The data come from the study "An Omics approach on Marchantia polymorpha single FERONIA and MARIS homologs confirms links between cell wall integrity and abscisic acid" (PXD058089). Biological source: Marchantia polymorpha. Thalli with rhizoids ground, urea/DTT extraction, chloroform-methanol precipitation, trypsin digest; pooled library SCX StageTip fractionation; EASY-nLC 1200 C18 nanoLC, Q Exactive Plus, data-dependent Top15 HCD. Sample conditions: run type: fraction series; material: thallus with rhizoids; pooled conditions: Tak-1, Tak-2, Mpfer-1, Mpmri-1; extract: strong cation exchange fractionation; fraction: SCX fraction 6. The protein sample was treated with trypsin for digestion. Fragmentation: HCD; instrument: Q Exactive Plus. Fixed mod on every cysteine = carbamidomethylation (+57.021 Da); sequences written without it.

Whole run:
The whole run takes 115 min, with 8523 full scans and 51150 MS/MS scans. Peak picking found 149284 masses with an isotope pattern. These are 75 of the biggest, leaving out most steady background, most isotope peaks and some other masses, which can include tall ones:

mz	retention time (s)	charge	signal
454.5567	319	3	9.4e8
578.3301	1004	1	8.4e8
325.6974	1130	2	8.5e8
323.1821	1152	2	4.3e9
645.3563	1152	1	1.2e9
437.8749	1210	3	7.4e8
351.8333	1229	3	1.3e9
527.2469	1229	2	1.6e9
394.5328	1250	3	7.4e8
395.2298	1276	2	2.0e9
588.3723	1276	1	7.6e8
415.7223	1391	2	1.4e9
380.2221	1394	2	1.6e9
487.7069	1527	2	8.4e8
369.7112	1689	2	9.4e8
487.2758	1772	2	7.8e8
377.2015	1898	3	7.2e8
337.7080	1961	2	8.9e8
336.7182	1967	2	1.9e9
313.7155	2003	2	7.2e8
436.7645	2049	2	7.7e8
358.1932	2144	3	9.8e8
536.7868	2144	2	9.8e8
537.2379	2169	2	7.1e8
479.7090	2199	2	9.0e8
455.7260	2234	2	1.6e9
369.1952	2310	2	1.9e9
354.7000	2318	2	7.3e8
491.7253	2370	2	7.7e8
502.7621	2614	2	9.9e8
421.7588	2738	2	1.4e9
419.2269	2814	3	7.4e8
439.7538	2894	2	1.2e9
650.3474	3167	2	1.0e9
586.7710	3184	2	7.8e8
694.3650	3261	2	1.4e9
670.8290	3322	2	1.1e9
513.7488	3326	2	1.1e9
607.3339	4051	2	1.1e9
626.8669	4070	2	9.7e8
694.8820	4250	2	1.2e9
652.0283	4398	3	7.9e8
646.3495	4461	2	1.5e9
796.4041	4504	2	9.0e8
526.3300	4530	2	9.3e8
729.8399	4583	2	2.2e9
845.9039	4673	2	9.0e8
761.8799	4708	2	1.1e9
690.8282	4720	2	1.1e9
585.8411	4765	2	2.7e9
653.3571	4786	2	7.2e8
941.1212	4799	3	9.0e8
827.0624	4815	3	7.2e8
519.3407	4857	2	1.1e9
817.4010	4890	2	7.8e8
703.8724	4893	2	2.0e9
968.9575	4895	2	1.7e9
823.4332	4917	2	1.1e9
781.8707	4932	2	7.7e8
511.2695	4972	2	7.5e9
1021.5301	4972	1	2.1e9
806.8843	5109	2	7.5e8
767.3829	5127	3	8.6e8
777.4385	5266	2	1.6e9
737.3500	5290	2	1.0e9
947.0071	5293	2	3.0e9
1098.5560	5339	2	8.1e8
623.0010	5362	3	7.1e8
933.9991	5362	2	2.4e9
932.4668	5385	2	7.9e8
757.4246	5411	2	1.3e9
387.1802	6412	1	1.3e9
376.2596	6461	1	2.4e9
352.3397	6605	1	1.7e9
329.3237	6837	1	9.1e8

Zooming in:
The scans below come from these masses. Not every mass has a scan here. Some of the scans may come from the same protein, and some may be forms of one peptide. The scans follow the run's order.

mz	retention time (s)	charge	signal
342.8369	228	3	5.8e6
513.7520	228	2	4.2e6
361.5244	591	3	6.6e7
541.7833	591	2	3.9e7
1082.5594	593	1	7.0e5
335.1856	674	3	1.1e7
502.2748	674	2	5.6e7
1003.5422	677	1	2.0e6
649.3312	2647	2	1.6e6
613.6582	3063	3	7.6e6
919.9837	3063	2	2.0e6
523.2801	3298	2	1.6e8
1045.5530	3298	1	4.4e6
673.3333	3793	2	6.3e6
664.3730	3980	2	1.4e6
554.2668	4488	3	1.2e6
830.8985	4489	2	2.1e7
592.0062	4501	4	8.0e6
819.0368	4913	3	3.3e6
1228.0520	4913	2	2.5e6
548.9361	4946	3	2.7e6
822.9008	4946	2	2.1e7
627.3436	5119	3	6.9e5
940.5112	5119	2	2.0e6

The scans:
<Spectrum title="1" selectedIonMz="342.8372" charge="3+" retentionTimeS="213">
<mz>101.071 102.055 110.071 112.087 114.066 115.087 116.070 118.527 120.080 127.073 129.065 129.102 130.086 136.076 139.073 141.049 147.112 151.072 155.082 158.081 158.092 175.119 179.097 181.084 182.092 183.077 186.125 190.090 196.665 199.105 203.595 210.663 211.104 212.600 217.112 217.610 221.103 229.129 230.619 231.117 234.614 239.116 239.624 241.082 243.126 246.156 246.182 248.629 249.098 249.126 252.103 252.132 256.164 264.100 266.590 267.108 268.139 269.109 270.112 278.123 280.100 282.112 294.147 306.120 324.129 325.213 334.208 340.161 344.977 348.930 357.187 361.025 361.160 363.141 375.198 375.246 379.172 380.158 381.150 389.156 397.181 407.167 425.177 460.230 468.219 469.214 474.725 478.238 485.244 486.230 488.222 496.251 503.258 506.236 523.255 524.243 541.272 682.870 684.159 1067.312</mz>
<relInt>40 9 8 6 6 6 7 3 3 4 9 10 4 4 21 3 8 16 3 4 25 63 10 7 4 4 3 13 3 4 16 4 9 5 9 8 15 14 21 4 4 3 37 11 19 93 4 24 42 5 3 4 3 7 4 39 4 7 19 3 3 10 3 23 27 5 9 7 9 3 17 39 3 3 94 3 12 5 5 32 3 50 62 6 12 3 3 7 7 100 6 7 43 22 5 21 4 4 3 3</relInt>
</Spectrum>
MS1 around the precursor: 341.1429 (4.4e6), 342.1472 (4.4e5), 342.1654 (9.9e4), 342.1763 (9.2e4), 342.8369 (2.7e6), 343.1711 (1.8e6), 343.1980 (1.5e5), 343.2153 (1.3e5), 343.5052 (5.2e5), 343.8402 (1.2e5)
Likeliest peptide: EHGTVQEAR - 99%
From: RRM domain-containing protein (Mp_3g24820, A0AAF6B4H0)
Fragment matches:
| m/z | ion |
|---|---|
| 101.07 | immonium Q |
| 102.06 | a1 |
| 110.07 | immonium H |
| 112.09 | immonium R-NH3 |
| 158.09 | y1-NH3 |
| 175.12 | y1 |
| 179.10 | y3-H2O^2+ |
| 229.13 | y2-NH3 |
| 239.12 | a2 |
| 243.13 | y4-H2O^2+ |
| 246.16 | y2 |
| 249.10 | b2-H2O |
| 252.13 | y4^2+ |
| 267.11 | b2 |
| 306.12 | b3-H2O |
| 324.13 | b3 |
| 357.19 | y3-H2O |
| 375.20 | y3 |
| 397.18 | a4 |
| 407.17 | b4-H2O |
| 425.18 | b4 |
| 485.24 | y4-H2O |
| 486.23 | y4-NH3 |
| 496.25 | a5 |
| 503.26 | y4 |
| 506.24 | b5-H2O |
| 524.24 | b5 |

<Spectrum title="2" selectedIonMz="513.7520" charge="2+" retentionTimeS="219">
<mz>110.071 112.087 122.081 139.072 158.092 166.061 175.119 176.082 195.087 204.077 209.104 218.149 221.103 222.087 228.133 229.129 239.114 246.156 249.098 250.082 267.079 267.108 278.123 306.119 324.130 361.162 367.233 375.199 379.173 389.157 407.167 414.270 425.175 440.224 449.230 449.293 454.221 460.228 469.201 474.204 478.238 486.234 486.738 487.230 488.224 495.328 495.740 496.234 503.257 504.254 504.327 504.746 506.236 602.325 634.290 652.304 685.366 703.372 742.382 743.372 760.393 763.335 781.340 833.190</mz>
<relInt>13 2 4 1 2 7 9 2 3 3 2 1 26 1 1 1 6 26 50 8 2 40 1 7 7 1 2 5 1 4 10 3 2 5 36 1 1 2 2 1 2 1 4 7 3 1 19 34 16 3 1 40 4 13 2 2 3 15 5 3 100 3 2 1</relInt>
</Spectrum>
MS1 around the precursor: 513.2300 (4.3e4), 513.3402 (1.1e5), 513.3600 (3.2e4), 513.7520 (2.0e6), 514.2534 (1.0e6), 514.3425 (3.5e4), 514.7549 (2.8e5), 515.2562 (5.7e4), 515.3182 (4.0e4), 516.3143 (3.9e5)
Same neutral mass as scan 1, at another charge and at about the same time. The peaks in common include scan 1's b2, b3, b4, y1, y2, y3 and y4.
Likeliest peptide: EHGTVQEAR - 99%
From: RRM domain-containing protein (Mp_3g24820, A0AAF6B4H0)
Fragment matches:
| m/z | ion |
|---|---|
| 110.07 | immonium H |
| 112.09 | immonium R-NH3 |
| 158.09 | y1-NH3 |
| 175.12 | y1 |
| 195.09 | HG internal |
| 228.13 | VQ internal |
| 229.13 | y2-NH3 |
| 239.11 | a2 |
| 246.16 | y2 |
| 249.10 | b2-H2O |
| 267.11 | b2 |
| 306.12 | b3-H2O |
| 324.13 | b3 |
| 375.20 | y3 |
| 407.17 | b4-H2O |
| 425.18 | b4 |
| 440.22 | y8-H2O^2+ |
| 449.23 | y8^2+ |
| 486.23 | y4-NH3 |
| 503.26 | y4 |
| 504.75 | p-H2O^2+ |
| 506.24 | b5-H2O |
| 602.33 | y5 |
| 634.29 | b6-H2O |
| 652.30 | b6 |
| 685.37 | y6-H2O |
| 703.37 | y6 |
| 742.38 | y7-H2O |
| 743.37 | y7-NH3 |
| 760.39 | y7 |
| 763.34 | b7-H2O |
| 781.34 | b7 |

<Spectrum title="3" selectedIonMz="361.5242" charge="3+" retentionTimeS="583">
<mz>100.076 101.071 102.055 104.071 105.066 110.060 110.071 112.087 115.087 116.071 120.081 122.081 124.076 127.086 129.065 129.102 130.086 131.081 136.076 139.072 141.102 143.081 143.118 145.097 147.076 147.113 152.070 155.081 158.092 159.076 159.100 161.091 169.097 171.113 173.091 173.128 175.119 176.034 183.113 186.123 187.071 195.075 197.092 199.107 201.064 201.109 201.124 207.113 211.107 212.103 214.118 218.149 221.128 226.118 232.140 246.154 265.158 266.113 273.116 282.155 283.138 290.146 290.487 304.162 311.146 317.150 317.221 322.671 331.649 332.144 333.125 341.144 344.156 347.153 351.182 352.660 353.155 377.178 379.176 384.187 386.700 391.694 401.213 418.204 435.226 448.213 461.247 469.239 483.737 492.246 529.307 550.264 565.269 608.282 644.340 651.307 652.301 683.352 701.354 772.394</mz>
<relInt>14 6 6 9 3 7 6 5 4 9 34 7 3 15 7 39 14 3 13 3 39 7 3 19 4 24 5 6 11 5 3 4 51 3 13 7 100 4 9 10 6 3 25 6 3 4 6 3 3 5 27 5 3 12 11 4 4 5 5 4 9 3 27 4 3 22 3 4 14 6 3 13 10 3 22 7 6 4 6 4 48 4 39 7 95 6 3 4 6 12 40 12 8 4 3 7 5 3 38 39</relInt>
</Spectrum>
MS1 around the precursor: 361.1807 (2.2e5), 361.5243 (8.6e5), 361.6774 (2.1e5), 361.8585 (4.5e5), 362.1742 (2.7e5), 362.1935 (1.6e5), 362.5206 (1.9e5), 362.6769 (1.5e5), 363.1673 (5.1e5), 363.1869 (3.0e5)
Likeliest peptide: VNPAGDKPER - 99%
From: RRM domain-containing protein (Mp_3g24820, A0AAF6B4H0)
Fragment matches:
| m/z | ion |
|---|---|
| 101.07 | AG-CO internal |
| 102.06 | immonium E |
| 112.09 | immonium R-NH3 |
| 129.07 | AG internal |
| 141.10 | PA-CO internal |
| 158.09 | y1-NH3 |
| 169.10 | PA internal |
| 175.12 | y1 |
| 186.12 | a2 |
| 197.09 | b2-NH3 |
| 201.11 | y3^2+ |
| 212.10 | NP internal |
| 214.12 | b2 |
| 226.12 | PAG internal |
| 265.16 | y4^2+ |
| 283.14 | NPA internal |
| 290.49 | y8^3+ |
| 304.16 | y2 |
| 322.67 | y5^2+ |
| 341.14 | PAGD internal |
| 351.18 | y6^2+ |
| 384.19 | y3-NH3 |
| 386.70 | y7^2+ |
| 401.21 | y3 |
| 435.23 | y8^2+ |
| 469.24 | PAGDK internal |
| 483.74 | y9-NH3^2+ |
| 492.25 | y9^2+ |
| 529.31 | y4 |
| 644.34 | y5 |
| 683.35 | y6-H2O |
| 701.35 | y6 |
| 772.39 | y7 |

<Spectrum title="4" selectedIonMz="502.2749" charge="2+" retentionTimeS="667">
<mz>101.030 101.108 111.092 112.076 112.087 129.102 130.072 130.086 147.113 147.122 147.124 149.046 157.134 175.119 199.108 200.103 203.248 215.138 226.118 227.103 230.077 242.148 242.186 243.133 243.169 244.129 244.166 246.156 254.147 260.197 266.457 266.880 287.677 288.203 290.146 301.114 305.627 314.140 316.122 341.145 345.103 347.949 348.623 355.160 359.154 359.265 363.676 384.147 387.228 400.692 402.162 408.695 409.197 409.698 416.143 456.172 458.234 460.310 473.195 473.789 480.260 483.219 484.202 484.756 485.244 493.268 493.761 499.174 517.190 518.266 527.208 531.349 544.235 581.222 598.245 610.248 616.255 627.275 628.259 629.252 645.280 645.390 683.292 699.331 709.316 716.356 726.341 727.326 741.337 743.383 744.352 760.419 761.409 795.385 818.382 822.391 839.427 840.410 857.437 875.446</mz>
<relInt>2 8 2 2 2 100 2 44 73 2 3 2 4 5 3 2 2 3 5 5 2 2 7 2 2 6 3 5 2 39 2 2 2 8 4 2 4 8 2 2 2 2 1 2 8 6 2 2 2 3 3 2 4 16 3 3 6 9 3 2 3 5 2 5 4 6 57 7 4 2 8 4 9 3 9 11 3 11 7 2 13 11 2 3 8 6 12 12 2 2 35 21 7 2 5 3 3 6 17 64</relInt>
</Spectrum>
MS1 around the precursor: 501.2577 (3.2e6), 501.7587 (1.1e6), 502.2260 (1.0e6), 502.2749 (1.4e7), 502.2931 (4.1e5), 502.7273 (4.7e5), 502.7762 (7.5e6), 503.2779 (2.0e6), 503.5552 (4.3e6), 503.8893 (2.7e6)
Likeliest peptide: KDDNATVLK - 99%
From: adenylate kinase (AXG93_154s1900, A0A176VLT9)
Fragment matches:
| m/z | ion |
|---|---|
| 101.11 | a1 |
| 129.10 | y1-H2O |
| 130.09 | y1-NH3 |
| 147.11 | y1 |
| 226.12 | b2-H2O |
| 227.10 | b2-NH3 |
| 230.08 | DN internal |
| 242.19 | y2-H2O |
| 243.17 | y2-NH3 |
| 244.13 | b2 |
| 260.20 | y2 |
| 301.11 | DNA internal |
| 314.14 | b6-H2O^2+ |
| 341.15 | b3-H2O |
| 345.10 | DDN internal |
| 359.15 | b3 |
| 359.27 | y3 |
| 363.68 | b7-H2O^2+ |
| 402.16 | DNAT internal |
| 416.14 | DDNA internal |
| 456.17 | b4-NH3 |
| 460.31 | y4 |
| 473.20 | b4 |
| 493.27 | p-H2O^2+ |
| 493.76 | p-NH3^2+ |
| 527.21 | b5-NH3 |
| 531.35 | y5 |
| 544.24 | b5 |
| 627.28 | b6-H2O |
| 628.26 | b6-NH3 |
| 645.28 | b6 |
| 645.39 | y6 |
| 716.36 | a7 |
| 726.34 | b7-H2O |
| 727.33 | b7-NH3 |
| 744.35 | b7 |
| 760.42 | y7 |
| 839.43 | b8-H2O |
| 840.41 | b8-NH3 |
| 857.44 | b8 |
| 875.45 | y8 |

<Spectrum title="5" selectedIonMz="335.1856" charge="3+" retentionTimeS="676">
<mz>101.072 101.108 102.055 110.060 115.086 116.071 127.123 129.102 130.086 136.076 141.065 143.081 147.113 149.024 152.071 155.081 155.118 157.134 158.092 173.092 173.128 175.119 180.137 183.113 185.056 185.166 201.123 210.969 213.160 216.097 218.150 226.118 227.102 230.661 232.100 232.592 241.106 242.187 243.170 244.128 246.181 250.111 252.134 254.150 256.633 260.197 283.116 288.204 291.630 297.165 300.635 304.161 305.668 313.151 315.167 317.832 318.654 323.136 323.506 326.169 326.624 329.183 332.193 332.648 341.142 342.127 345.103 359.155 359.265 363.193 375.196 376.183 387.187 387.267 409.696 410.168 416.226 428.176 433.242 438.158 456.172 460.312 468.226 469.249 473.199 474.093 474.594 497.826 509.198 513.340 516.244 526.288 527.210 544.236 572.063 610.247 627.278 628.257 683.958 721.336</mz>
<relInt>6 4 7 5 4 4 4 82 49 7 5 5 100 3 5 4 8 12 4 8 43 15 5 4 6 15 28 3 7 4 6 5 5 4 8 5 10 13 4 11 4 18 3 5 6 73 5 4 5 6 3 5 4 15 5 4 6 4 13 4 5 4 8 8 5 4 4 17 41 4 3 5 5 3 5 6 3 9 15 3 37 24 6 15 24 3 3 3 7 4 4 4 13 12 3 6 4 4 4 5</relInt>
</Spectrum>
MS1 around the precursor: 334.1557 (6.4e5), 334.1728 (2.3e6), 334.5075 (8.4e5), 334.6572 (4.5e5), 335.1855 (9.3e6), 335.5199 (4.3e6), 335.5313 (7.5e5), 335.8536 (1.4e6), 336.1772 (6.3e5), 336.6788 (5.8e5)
The same neutral mass as scan 4, at another charge and at about the same time. Recurring here: scan 4's b2, b3, b4, b5, y1, y2, y3 and y4.
Likeliest peptide: KDDNATVLK - 99%
From: adenylate kinase (AXG93_154s1900, A0A176VLT9)
Fragment matches:
| m/z | ion |
|---|---|
| 101.11 | a1 |
| 129.10 | y1-H2O |
| 130.09 | y1-NH3 |
| 147.11 | y1 |
| 155.08 | AT-H2O internal |
| 173.09 | AT internal |
| 173.13 | TV-CO internal |
| 180.14 | y3^2+ |
| 183.11 | TV-H2O internal |
| 185.17 | VL-CO internal |
| 201.12 | TV internal |
| 213.16 | VL internal |
| 226.12 | b2-H2O |
| 227.10 | b2-NH3 |
| 230.66 | y4^2+ |
| 242.19 | y2-H2O |
| 243.17 | y2-NH3 |
| 244.13 | b2 |
| 260.20 | y2 |
| 329.18 | p-H2O^3+ |
| 341.14 | b3-H2O |
| 342.13 | b3-NH3 |
| 345.10 | DDN internal |
| 359.16 | b3 |
| 359.27 | y3 |
| 456.17 | b4-NH3 |
| 460.31 | y4 |
| 473.20 | b4 |
| 513.34 | y5-H2O |
| 516.24 | a5 |
| 527.21 | b5-NH3 |
| 544.24 | b5 |
| 627.28 | b6-H2O |
| 628.26 | b6-NH3 |

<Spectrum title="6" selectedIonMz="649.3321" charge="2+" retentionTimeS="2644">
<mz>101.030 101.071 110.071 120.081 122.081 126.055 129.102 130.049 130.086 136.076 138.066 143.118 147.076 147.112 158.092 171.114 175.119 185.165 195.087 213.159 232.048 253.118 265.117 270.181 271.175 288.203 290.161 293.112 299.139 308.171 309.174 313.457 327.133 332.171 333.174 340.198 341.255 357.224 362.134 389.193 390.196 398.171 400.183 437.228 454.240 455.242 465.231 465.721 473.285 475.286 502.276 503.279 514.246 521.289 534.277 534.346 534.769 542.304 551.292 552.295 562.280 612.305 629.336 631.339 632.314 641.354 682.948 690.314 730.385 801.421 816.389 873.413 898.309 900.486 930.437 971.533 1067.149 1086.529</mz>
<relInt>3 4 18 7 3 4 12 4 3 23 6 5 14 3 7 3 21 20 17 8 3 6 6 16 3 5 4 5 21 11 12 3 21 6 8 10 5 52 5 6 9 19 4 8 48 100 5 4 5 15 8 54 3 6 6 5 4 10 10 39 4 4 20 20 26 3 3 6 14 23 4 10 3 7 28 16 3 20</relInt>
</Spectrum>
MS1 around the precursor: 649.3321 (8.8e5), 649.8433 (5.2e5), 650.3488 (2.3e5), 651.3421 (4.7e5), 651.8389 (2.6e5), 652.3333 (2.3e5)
Likeliest peptide: YYAVATPGATQR - 90%
From: GIGANTEA (Mp_1g13750, A0AAF6APU2)
Fragment matches:
| m/z | ion |
|---|---|
| 101.07 | immonium Q |
| 136.08 | immonium Y |
| 158.09 | y1-NH3 |
| 175.12 | y1 |
| 299.14 | a2 |
| 327.13 | b2 |
| 398.17 | b3 |
| 612.31 | y6-NH3 |
| 629.34 | y6 |
| 730.39 | y7 |
| 801.42 | y8 |
| 900.49 | y9 |
| 971.53 | y10 |

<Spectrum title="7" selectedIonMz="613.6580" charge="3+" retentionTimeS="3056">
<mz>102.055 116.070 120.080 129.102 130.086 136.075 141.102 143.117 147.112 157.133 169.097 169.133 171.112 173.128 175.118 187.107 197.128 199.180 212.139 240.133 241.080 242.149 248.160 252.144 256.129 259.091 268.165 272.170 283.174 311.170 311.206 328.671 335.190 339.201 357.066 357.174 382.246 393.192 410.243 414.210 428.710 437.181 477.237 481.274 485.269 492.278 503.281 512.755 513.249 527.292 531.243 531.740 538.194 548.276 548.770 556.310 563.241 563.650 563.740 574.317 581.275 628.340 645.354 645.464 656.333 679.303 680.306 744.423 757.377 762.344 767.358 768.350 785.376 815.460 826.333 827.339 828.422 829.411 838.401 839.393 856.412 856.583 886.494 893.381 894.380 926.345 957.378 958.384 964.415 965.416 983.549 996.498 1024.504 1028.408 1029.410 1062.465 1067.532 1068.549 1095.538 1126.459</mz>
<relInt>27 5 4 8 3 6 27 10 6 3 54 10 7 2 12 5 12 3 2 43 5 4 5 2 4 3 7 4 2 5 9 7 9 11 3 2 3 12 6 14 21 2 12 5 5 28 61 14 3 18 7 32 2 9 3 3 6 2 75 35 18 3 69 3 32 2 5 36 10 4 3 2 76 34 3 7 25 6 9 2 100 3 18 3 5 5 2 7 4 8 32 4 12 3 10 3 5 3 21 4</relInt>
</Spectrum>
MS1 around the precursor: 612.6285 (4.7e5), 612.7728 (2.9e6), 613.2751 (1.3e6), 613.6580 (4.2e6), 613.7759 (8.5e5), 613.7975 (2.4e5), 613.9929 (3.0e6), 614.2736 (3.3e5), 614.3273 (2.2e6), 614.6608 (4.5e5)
Likeliest peptide: RAADLEEAPAAVAAPASTK - 99%
From: RRM domain-containing protein (Mp_3g24820, A0AAF6B4H0)
Fragment matches:
| m/z | ion |
|---|---|
| 102.06 | immonium E |
| 116.07 | y2-NH3^2+ |
| 129.10 | y1-H2O |
| 130.09 | y1-NH3 |
| 141.10 | AP-CO internal |
| 143.12 | AV-CO internal |
| 147.11 | y1 |
| 169.10 | AP internal |
| 171.11 | AV internal |
| 240.13 | APA internal |
| 241.08 | EE-H2O internal |
| 242.15 | AAV internal |
| 248.16 | y2 |
| 252.14 | y5^2+ |
| 256.13 | PAS internal |
| 259.09 | EE internal |
| 311.17 | APAA internal |
| 328.67 | b6^2+ |
| 335.19 | y3 |
| 339.20 | PAAV internal |
| 357.17 | PAST internal |
| 393.19 | b7^2+ |
| 414.21 | b4 |
| 428.71 | b8^2+ |
| 477.24 | b9^2+ |
| 481.27 | PAAVAA internal |
| 485.27 | y5-H2O |
| 492.28 | y11^2+ |
| 503.28 | y5 |
| 512.76 | b10^2+ |
| 527.29 | b5 |
| 548.28 | b11^2+ |
| 556.31 | y6-H2O |
| 574.32 | y6 |
| 628.34 | a6 |
| 645.35 | y7 |
| 656.33 | b6 |
| 744.42 | y8 |
| 757.38 | a7 |
| 768.35 | b7-NH3 |
| 785.38 | b7 |
| 815.46 | y9 |
| 828.42 | a8 |
| 838.40 | b8-H2O |
| 839.39 | b8-NH3 |
| 856.41 | b8 |
| 886.49 | y10 |
| 983.55 | y11 |
| 1024.50 | b10 |
| 1095.54 | b11 |

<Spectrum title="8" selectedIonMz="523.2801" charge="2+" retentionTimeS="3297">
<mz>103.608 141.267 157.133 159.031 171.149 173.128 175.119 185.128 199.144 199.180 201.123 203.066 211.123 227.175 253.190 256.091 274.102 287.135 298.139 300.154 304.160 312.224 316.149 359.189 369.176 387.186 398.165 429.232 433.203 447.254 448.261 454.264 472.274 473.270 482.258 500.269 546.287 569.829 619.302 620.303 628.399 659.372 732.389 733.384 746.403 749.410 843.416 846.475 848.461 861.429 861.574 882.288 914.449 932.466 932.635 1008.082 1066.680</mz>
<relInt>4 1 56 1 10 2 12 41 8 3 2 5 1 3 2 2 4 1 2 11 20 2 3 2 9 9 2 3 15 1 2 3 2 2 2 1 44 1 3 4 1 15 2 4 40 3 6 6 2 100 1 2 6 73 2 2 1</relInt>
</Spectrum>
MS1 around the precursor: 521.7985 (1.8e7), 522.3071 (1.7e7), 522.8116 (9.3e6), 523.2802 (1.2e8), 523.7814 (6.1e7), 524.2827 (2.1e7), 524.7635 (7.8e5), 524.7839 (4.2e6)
Likeliest peptide: IADSILEER - 99%
From: adenylate kinase (AXG93_154s1900, A0A176VLT9)
Fragment matches:
| m/z | ion |
|---|---|
| 157.13 | a2 |
| 173.13 | SI-CO internal |
| 175.12 | y1 |
| 185.13 | b2 |
| 199.18 | IL-CO internal |
| 201.12 | SI internal |
| 203.07 | DS internal |
| 227.18 | IL internal |
| 256.09 | ADS-H2O internal |
| 274.10 | ADS internal |
| 287.14 | y2-NH3 |
| 298.14 | DSI-H2O internal |
| 300.15 | b3 |
| 304.16 | y2 |
| 316.15 | DSI internal |
| 359.19 | a4 |
| 369.18 | b4-H2O |
| 387.19 | b4 |
| 429.23 | DSIL internal |
| 433.20 | y3 |
| 472.27 | a5 |
| 482.26 | b5-H2O |
| 500.27 | b5 |
| 546.29 | y4 |
| 659.37 | y5 |
| 746.40 | y6 |
| 843.42 | y7-H2O |
| 861.43 | y7 |
| 914.45 | y8-H2O |
| 932.47 | y8 |

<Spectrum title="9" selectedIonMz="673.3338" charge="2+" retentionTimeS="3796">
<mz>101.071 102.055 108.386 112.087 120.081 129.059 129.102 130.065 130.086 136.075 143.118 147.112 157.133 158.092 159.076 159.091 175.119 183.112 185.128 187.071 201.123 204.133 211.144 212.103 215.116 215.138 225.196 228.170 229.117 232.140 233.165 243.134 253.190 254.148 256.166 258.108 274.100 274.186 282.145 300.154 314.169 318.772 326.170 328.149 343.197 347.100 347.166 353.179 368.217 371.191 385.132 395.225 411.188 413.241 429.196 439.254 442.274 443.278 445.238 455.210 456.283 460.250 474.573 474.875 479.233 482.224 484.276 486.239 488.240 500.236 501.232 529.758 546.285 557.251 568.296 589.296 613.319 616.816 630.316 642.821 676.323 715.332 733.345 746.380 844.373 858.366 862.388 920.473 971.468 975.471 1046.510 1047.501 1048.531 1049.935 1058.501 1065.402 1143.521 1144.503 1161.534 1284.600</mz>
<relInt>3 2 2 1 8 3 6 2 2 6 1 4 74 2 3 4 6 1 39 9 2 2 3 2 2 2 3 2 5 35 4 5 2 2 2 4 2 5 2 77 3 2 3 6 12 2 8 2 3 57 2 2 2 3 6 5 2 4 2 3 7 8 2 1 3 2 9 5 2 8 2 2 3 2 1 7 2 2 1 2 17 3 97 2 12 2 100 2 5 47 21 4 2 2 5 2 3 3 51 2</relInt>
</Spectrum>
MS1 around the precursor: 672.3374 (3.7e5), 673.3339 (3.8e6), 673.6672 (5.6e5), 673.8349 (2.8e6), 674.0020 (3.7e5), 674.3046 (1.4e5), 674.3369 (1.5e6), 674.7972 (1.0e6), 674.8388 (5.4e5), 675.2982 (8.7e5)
Likeliest peptide: AIDALEGSELDGR - 99%
From: RRM domain-containing protein (Mp_3g24820, A0AAF6B4H0)
Fragment matches:
| m/z | ion |
|---|---|
| 102.06 | immonium E |
| 112.09 | immonium R-NH3 |
| 157.13 | a2 |
| 158.09 | y1-NH3 |
| 159.08 | DA-CO internal |
| 175.12 | y1 |
| 185.13 | b2 |
| 187.07 | DA internal |
| 201.12 | ID-CO internal |
| 215.12 | y2-NH3 |
| 215.14 | LE-CO internal |
| 229.12 | ID internal |
| 232.14 | y2 |
| 243.13 | LE internal |
| 274.10 | EGS internal |
| 282.15 | b3-H2O |
| 300.15 | b3 |
| 314.17 | ALE internal |
| 343.20 | a4 |
| 347.17 | y3 |
| 353.18 | b4-H2O |
| 371.19 | b4 |
| 413.24 | IDAL internal |
| 429.20 | DALE internal |
| 456.28 | a5 |
| 460.25 | y4 |
| 479.23 | y9-H2O^2+ |
| 484.28 | b5 |
| 488.24 | y9^2+ |
| 589.30 | y5 |
| 613.32 | b6 |
| 676.32 | y6 |
| 715.33 | y7-H2O |
| 733.35 | y7 |
| 844.37 | y8-H2O |
| 862.39 | y8 |
| 975.47 | y9 |
| 1046.51 | y10 |
| 1143.52 | y11-H2O |
| 1144.50 | y11-NH3 |
| 1161.53 | y11 |

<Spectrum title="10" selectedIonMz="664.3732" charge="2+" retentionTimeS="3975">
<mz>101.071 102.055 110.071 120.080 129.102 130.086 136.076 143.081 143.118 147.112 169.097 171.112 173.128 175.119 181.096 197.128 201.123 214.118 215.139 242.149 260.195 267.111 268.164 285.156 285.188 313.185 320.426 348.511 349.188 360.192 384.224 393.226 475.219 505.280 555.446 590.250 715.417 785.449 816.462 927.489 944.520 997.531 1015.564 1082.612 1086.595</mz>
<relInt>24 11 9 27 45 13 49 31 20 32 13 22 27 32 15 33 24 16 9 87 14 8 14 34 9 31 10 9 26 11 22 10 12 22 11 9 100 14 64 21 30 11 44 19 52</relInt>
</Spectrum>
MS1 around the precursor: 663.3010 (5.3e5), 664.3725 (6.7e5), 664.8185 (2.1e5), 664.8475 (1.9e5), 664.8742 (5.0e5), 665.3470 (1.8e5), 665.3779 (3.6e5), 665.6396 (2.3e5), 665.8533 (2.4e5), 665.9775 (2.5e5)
Likeliest peptide: AAVAAQTPLGVMAK - 99%
From: adenylate kinase (AXG93_154s1900, A0A176VLT9)
Fragment matches:
| m/z | ion |
|---|---|
| 101.07 | immonium Q |
| 129.10 | y1-H2O |
| 130.09 | y1-NH3 |
| 143.08 | b2 |
| 143.12 | AV-CO internal |
| 147.11 | y1 |
| 171.11 | AV internal |
| 201.12 | y2-NH3 |
| 242.15 | b3 |
| 268.16 | PLG internal |
| 313.19 | b4 |
| 349.19 | y3 |
| 384.22 | b5 |
| 505.28 | y5 |
| 715.42 | y7 |
| 816.46 | y8 |
| 927.49 | y9-NH3 |
| 944.52 | y9 |
| 1015.56 | y10 |
| 1086.60 | y11 |

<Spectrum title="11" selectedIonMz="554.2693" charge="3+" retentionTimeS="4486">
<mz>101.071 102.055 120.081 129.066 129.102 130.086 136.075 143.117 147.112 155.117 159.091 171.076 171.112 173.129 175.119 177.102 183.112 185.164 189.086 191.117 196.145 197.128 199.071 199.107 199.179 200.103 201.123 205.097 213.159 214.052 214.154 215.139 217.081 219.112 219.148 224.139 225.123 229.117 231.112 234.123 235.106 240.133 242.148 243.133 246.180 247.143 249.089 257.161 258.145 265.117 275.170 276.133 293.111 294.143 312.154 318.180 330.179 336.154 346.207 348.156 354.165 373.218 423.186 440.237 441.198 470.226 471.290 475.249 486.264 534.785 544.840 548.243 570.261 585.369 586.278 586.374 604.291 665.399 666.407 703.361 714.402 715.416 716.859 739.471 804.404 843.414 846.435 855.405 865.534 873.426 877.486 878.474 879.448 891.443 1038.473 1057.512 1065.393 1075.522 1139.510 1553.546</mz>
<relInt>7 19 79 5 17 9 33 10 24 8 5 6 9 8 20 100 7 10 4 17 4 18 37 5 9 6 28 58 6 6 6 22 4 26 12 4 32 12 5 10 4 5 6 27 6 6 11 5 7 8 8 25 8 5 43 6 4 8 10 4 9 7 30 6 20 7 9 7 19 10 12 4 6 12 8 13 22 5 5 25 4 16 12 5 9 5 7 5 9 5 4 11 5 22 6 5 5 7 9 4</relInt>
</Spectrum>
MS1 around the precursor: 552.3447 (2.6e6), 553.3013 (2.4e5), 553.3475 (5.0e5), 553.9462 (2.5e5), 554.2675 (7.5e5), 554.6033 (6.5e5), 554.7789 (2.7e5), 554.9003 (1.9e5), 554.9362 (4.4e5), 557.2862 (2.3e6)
Likeliest peptide: GFAFVTM(+15.99)STVEEAQK - 99%
From: RRM domain-containing protein (Mp_3g24820, A0AAF6B4H0)
Fragment matches:
| m/z | ion |
|---|---|
| 101.07 | immonium Q |
| 102.06 | immonium E |
| 120.08 | immonium F |
| 129.10 | y1-H2O |
| 130.09 | y1-NH3 |
| 147.11 | y1 |
| 177.10 | a2 |
| 205.10 | b2 |
| 257.16 | y2-H2O |
| 258.15 | y2-NH3 |
| 275.17 | y2 |
| 276.13 | b3 |
| 318.18 | AFV internal |
| 346.21 | y3 |
| 348.16 | VTM(+15.99) internal |
| 475.25 | y4 |
| 570.26 | y10^2+ |
| 586.28 | y5-H2O |
| 604.29 | y5 |
| 703.36 | y6 |
| 804.40 | y7 |
| 873.43 | y8-H2O |
| 891.44 | y8 |
| 1038.47 | y9 |
| 1075.52 | y10-CH4SO |
| 1139.51 | y10 |

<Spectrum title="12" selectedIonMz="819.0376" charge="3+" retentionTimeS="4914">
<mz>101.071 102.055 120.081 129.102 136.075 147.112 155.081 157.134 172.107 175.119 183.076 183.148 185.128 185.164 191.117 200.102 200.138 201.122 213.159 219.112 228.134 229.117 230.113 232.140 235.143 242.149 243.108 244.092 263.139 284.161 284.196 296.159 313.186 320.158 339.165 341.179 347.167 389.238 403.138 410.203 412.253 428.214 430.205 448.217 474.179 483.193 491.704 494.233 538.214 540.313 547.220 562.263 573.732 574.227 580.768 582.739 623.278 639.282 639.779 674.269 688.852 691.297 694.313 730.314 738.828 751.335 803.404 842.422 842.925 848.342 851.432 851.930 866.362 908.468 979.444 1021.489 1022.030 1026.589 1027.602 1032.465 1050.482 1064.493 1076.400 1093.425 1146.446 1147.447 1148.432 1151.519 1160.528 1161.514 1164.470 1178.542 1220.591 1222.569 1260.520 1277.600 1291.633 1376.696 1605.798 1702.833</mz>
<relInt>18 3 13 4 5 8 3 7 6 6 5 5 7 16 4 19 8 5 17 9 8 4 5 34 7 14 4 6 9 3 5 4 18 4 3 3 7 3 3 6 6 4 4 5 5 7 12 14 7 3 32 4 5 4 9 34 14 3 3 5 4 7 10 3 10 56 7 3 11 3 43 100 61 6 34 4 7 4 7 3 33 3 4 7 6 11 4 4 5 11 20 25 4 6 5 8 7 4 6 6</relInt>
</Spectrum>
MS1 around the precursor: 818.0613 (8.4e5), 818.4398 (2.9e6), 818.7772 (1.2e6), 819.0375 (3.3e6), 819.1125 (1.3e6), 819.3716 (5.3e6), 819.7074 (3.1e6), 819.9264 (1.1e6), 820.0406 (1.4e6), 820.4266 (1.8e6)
Likeliest peptide: FATQNECNQAIQALDGAEFDGR - 99%
From: RRM domain-containing protein (Mp_3g24820, A0AAF6B4H0)
Fragment matches:
| m/z | ion |
|---|---|
| 101.07 | immonium Q |
| 102.06 | immonium E |
| 120.08 | immonium F |
| 157.13 | AI-CO internal |
| 172.11 | QA-CO internal |
| 175.12 | y1 |
| 185.13 | AI internal |
| 191.12 | a2 |
| 200.10 | QA internal |
| 201.12 | LD-CO internal |
| 219.11 | b2 |
| 229.12 | LD internal |
| 230.11 | TQ internal |
| 232.14 | y2 |
| 242.15 | IQ internal |
| 243.11 | QN internal |
| 244.09 | NE internal |
| 313.19 | QAI internal |
| 320.16 | b3 |
| 347.17 | y3 |
| 403.14 | CNQ internal |
| 428.21 | QALD internal |
| 430.21 | b4-H2O |
| 448.22 | b4 |
| 494.23 | y4 |
| 562.26 | b5 |
| 580.77 | y11-H2O^2+ |
| 623.28 | y5 |
| 674.27 | b6-NH3 |
| 691.30 | b6 |
| 694.31 | y6 |
| 751.34 | y7 |
| 848.34 | y8-H2O |
| 866.36 | y8 |
| 979.44 | y9 |
| 1032.47 | y10-H2O |
| 1050.48 | y10 |
| 1076.40 | b9-NH3 |
| 1093.43 | b9 |
| 1147.45 | b10-NH3 |
| 1160.53 | y11-H2O |
| 1161.51 | y11-NH3 |
| 1164.47 | b10 |
| 1178.54 | y11 |
| 1260.52 | b11-NH3 |
| 1291.63 | y12 |

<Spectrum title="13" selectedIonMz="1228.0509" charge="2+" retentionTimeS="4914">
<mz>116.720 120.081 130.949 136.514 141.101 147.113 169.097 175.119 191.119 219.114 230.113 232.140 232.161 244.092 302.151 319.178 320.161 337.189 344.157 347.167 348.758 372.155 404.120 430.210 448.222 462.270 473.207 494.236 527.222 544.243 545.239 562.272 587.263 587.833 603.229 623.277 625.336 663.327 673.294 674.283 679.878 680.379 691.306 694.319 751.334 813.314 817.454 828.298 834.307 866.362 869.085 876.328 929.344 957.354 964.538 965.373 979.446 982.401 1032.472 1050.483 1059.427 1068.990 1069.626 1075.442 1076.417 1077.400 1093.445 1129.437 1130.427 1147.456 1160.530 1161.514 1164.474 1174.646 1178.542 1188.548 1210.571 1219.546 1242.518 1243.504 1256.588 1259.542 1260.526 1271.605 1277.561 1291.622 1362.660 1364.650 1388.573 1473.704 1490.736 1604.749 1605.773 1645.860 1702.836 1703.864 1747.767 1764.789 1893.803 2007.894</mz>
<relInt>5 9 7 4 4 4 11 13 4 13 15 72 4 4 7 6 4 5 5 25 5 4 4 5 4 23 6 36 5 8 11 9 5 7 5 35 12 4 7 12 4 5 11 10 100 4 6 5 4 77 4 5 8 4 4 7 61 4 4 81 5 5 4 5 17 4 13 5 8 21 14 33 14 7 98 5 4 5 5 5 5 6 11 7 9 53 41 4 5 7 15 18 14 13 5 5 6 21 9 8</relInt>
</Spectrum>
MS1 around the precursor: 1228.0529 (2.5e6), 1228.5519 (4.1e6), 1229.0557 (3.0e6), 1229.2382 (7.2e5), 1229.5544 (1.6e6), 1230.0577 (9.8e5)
The same neutral mass as scan 12, at another charge and at about the same time. Recurring here: scan 12's y5, y6, y7, y8, y9, y10, y11 and y12.
Likeliest peptide: FATQNECNQAIQALDGAEFDGR - 99%
From: RRM domain-containing protein (Mp_3g24820, A0AAF6B4H0)
Fragment matches:
| m/z | ion |
|---|---|
| 120.08 | immonium F |
| 175.12 | y1 |
| 191.12 | a2 |
| 219.11 | b2 |
| 230.11 | TQ internal |
| 232.14 | y2 |
| 244.09 | NE internal |
| 302.15 | b3-H2O |
| 320.16 | b3 |
| 344.16 | TQN internal |
| 347.17 | y3 |
| 430.21 | b4-H2O |
| 448.22 | b4 |
| 494.24 | y4 |
| 544.24 | b5-H2O |
| 545.24 | b5-NH3 |
| 562.27 | b5 |
| 623.28 | y5 |
| 673.29 | b6-H2O |
| 674.28 | b6-NH3 |
| 691.31 | b6 |
| 694.32 | y6 |
| 751.33 | y7 |
| 834.31 | b7-NH3 |
| 866.36 | y8 |
| 965.37 | b8 |
| 979.45 | y9 |
| 1032.47 | y10-H2O |
| 1050.48 | y10 |
| 1075.44 | b9-H2O |
| 1076.42 | b9-NH3 |
| 1093.45 | b9 |
| 1147.46 | b10-NH3 |
| 1160.53 | y11-H2O |
| 1161.51 | y11-NH3 |
| 1164.47 | b10 |
| 1178.54 | y11 |
| 1219.55 | p-NH3^2+ |
| 1259.54 | b11-H2O |
| 1260.53 | b11-NH3 |
| 1277.56 | b11 |
| 1291.62 | y12 |
| 1362.66 | y13 |
| 1388.57 | b12-NH3 |
| 1473.70 | y14-NH3 |
| 1490.74 | y14 |
| 1604.75 | y15 |
| 1747.77 | y16-NH3 |
| 1764.79 | y16 |
| 2007.89 | y18 |

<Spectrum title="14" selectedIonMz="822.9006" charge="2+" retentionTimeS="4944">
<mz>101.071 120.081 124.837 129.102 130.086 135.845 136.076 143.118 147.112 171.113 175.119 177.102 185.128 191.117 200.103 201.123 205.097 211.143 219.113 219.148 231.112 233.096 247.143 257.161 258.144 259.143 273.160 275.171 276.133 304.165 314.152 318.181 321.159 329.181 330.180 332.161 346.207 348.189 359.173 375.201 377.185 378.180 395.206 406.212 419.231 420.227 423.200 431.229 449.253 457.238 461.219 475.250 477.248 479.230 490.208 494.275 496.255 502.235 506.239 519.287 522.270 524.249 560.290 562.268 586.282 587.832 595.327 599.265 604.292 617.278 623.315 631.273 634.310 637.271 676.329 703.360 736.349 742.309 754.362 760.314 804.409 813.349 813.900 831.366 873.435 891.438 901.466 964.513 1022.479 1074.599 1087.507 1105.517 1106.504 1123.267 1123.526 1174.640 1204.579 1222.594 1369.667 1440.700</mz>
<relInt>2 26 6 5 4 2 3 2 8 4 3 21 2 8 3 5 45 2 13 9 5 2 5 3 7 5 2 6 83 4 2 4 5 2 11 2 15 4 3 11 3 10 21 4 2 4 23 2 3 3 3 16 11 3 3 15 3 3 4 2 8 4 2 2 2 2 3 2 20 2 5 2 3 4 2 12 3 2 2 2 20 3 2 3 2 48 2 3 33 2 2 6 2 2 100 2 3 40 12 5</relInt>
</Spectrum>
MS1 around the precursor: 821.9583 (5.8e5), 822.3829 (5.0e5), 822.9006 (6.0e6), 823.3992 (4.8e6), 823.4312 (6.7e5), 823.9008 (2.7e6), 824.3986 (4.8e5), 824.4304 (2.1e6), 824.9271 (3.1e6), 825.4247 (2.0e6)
Compared with scan 11, the neutral mass is about 16.00 Da lighter. Recurring here: scan 11's y1, y2, y3, y4, y5, y6, y7 and y8. Shifted by that mass, divided by the ion's charge: that scan's y9 to 1022.48, y10 to 1123.53, y10^2+ to 562.27.
Likeliest peptide: GFAFVTMSTVEEAQK - 99%
From: RRM domain-containing protein (Mp_3g24820, A0AAF6B4H0)
Fragment matches:
| m/z | ion |
|---|---|
| 101.07 | immonium Q |
| 120.08 | immonium F |
| 129.10 | y1-H2O |
| 130.09 | y1-NH3 |
| 147.11 | y1 |
| 177.10 | a2 |
| 191.12 | FA-CO internal |
| 200.10 | AQ internal |
| 201.12 | VT internal |
| 205.10 | b2 |
| 219.11 | FA internal |
| 219.15 | FV-CO internal |
| 233.10 | TM internal |
| 247.14 | FV internal |
| 257.16 | y2-H2O |
| 258.14 | y2-NH3 |
| 275.17 | y2 |
| 276.13 | b3 |
| 314.15 | VTM-H2O internal |
| 318.18 | AFV internal |
| 329.18 | y3-NH3 |
| 330.18 | FVT-H2O internal |
| 332.16 | VTM internal |
| 346.21 | y3 |
| 348.19 | FVT internal |
| 395.21 | a4 |
| 423.20 | b4 |
| 457.24 | y4-H2O |
| 475.25 | y4 |
| 479.23 | FVTM internal |
| 494.28 | a5 |
| 522.27 | b5 |
| 562.27 | y10^2+ |
| 586.28 | y5-H2O |
| 604.29 | y5 |
| 623.32 | b6 |
| 676.33 | y12-H2O^2+ |
| 703.36 | y6 |
| 736.35 | b7-H2O |
| 754.36 | b7 |
| 804.41 | y7 |
| 813.90 | p-H2O^2+ |
| 873.44 | y8-H2O |
| 891.44 | y8 |
| 1022.48 | y9 |
| 1105.52 | y10-H2O |
| 1106.50 | y10-NH3 |
| 1123.53 | y10 |
| 1204.58 | y11-H2O |
| 1222.59 | y11 |
| 1369.67 | y12 |
| 1440.70 | y13 |

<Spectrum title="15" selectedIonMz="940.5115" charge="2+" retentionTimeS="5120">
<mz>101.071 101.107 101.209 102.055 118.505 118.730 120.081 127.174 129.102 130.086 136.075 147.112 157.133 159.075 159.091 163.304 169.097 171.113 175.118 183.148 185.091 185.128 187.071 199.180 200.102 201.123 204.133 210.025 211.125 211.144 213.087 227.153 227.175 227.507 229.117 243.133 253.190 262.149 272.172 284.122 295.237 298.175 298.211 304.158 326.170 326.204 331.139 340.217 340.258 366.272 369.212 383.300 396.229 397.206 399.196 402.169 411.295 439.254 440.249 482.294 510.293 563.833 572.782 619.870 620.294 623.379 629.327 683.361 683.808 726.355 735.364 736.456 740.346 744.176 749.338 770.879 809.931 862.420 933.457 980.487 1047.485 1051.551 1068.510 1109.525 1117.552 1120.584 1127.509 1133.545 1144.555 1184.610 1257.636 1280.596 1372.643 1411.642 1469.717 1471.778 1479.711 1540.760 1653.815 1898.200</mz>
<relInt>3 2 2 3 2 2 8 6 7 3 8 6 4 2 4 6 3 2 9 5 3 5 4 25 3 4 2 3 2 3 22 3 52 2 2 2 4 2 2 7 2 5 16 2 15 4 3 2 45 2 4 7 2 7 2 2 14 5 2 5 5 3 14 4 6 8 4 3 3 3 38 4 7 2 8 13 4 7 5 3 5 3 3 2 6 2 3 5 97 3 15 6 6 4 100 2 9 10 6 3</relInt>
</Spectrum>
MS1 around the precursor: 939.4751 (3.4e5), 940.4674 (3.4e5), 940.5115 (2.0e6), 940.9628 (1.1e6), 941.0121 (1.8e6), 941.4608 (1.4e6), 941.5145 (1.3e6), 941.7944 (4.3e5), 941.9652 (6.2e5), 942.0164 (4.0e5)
Likeliest peptide: LILAPDIPNAIEGTSAER - 99%
From: GIGANTEA (Mp_1g13750, A0AAF6APU2)
Fragment matches:
| m/z | ion |
|---|---|
| 102.06 | immonium E |
| 157.13 | LA-CO internal |
| 159.08 | GT internal |
| 169.10 | AP internal |
| 175.12 | y1 |
| 183.15 | IP-CO internal |
| 185.09 | PD-CO internal |
| 185.13 | LA internal |
| 187.07 | EG internal |
| 199.18 | a2 |
| 201.12 | DI-CO internal |
| 211.14 | IP internal |
| 213.09 | PD internal |
| 227.18 | b2 |
| 229.12 | DI internal |
| 243.13 | IE internal |
| 284.12 | APD internal |
| 298.21 | ILA internal |
| 304.16 | y2 |
| 326.17 | PDI internal |
| 340.26 | b3 |
| 383.30 | a4 |
| 397.21 | LAPD internal |
| 411.30 | b4 |
| 572.78 | y11^2+ |
| 620.29 | y6 |
| 623.38 | b6 |
| 629.33 | y12^2+ |
| 726.36 | y14-H2O^2+ |
| 735.36 | y14^2+ |
| 736.46 | b7 |
| 749.34 | y7 |
| 770.88 | y15^2+ |
| 862.42 | y8 |
| 933.46 | y9 |
| 1144.56 | y11 |
| 1257.64 | y12 |
| 1469.72 | y14 |
| 1540.76 | y15 |

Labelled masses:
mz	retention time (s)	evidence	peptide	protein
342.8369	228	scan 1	EHGTVQEAR	RRM domain-containing protein (A0AAF6B4H0)
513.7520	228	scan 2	EHGTVQEAR	RRM domain-containing protein (A0AAF6B4H0)
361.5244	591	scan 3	VNPAGDKPER	RRM domain-containing protein (A0AAF6B4H0)
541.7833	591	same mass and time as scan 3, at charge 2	VNPAGDKPER	RRM domain-containing protein (A0AAF6B4H0)
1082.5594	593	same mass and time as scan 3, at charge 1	VNPAGDKPER	RRM domain-containing protein (A0AAF6B4H0)
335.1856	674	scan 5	KDDNATVLK	adenylate kinase (A0A176VLT9)
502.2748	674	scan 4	KDDNATVLK	adenylate kinase (A0A176VLT9)
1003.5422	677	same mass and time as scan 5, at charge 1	KDDNATVLK	adenylate kinase (A0A176VLT9)
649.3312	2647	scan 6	YYAVATPGATQR	GIGANTEA (A0AAF6APU2)
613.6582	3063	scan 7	RAADLEEAPAAVAAPASTK	RRM domain-containing protein (A0AAF6B4H0)
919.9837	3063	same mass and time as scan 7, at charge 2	RAADLEEAPAAVAAPASTK	RRM domain-containing protein (A0AAF6B4H0)
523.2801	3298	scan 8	IADSILEER	adenylate kinase (A0A176VLT9)
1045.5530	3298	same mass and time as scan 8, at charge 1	IADSILEER	adenylate kinase (A0A176VLT9)
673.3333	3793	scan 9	AIDALEGSELDGR	RRM domain-containing protein (A0AAF6B4H0)
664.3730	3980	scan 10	AAVAAQTPLGVMAK	adenylate kinase (A0A176VLT9)
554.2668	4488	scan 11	GFAFVTM(+15.99)STVEEAQK	RRM domain-containing protein (A0AAF6B4H0)
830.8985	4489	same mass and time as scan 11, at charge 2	GFAFVTM(+15.99)STVEEAQK	RRM domain-containing protein (A0AAF6B4H0)
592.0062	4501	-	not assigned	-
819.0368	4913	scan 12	FATQNECNQAIQALDGAEFDGR	RRM domain-containing protein (A0AAF6B4H0)
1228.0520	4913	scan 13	FATQNECNQAIQALDGAEFDGR	RRM domain-containing protein (A0AAF6B4H0)
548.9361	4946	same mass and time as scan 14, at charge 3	GFAFVTMSTVEEAQK	RRM domain-containing protein (A0AAF6B4H0)
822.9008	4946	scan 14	GFAFVTMSTVEEAQK	RRM domain-containing protein (A0AAF6B4H0)
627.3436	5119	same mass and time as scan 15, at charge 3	LILAPDIPNAIEGTSAER	GIGANTEA (A0AAF6APU2)
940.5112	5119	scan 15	LILAPDIPNAIEGTSAER	GIGANTEA (A0AAF6APU2)

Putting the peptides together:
- Scans 1, 2, 3, 7, 9, 11, 12, 13 and 14: 6 peptides of RRM domain-containing protein (Mp_3g24820, A0AAF6B4H0). These scans cover residues 68-86, 127-154, 219-227, 245-266 and 270-279 of its 285 residues.
- Scans 4, 5, 8 and 10: 3 peptides of adenylate kinase (AXG93_154s1900, A0A176VLT9). These scans cover residues 66-79, 144-152 and 190-198 of its 262 residues.
- Scans 6 and 15: 2 peptides of GIGANTEA (Mp_1g13750, A0AAF6APU2). These scans cover residues 312-323 and 943-960 of its 1187 residues.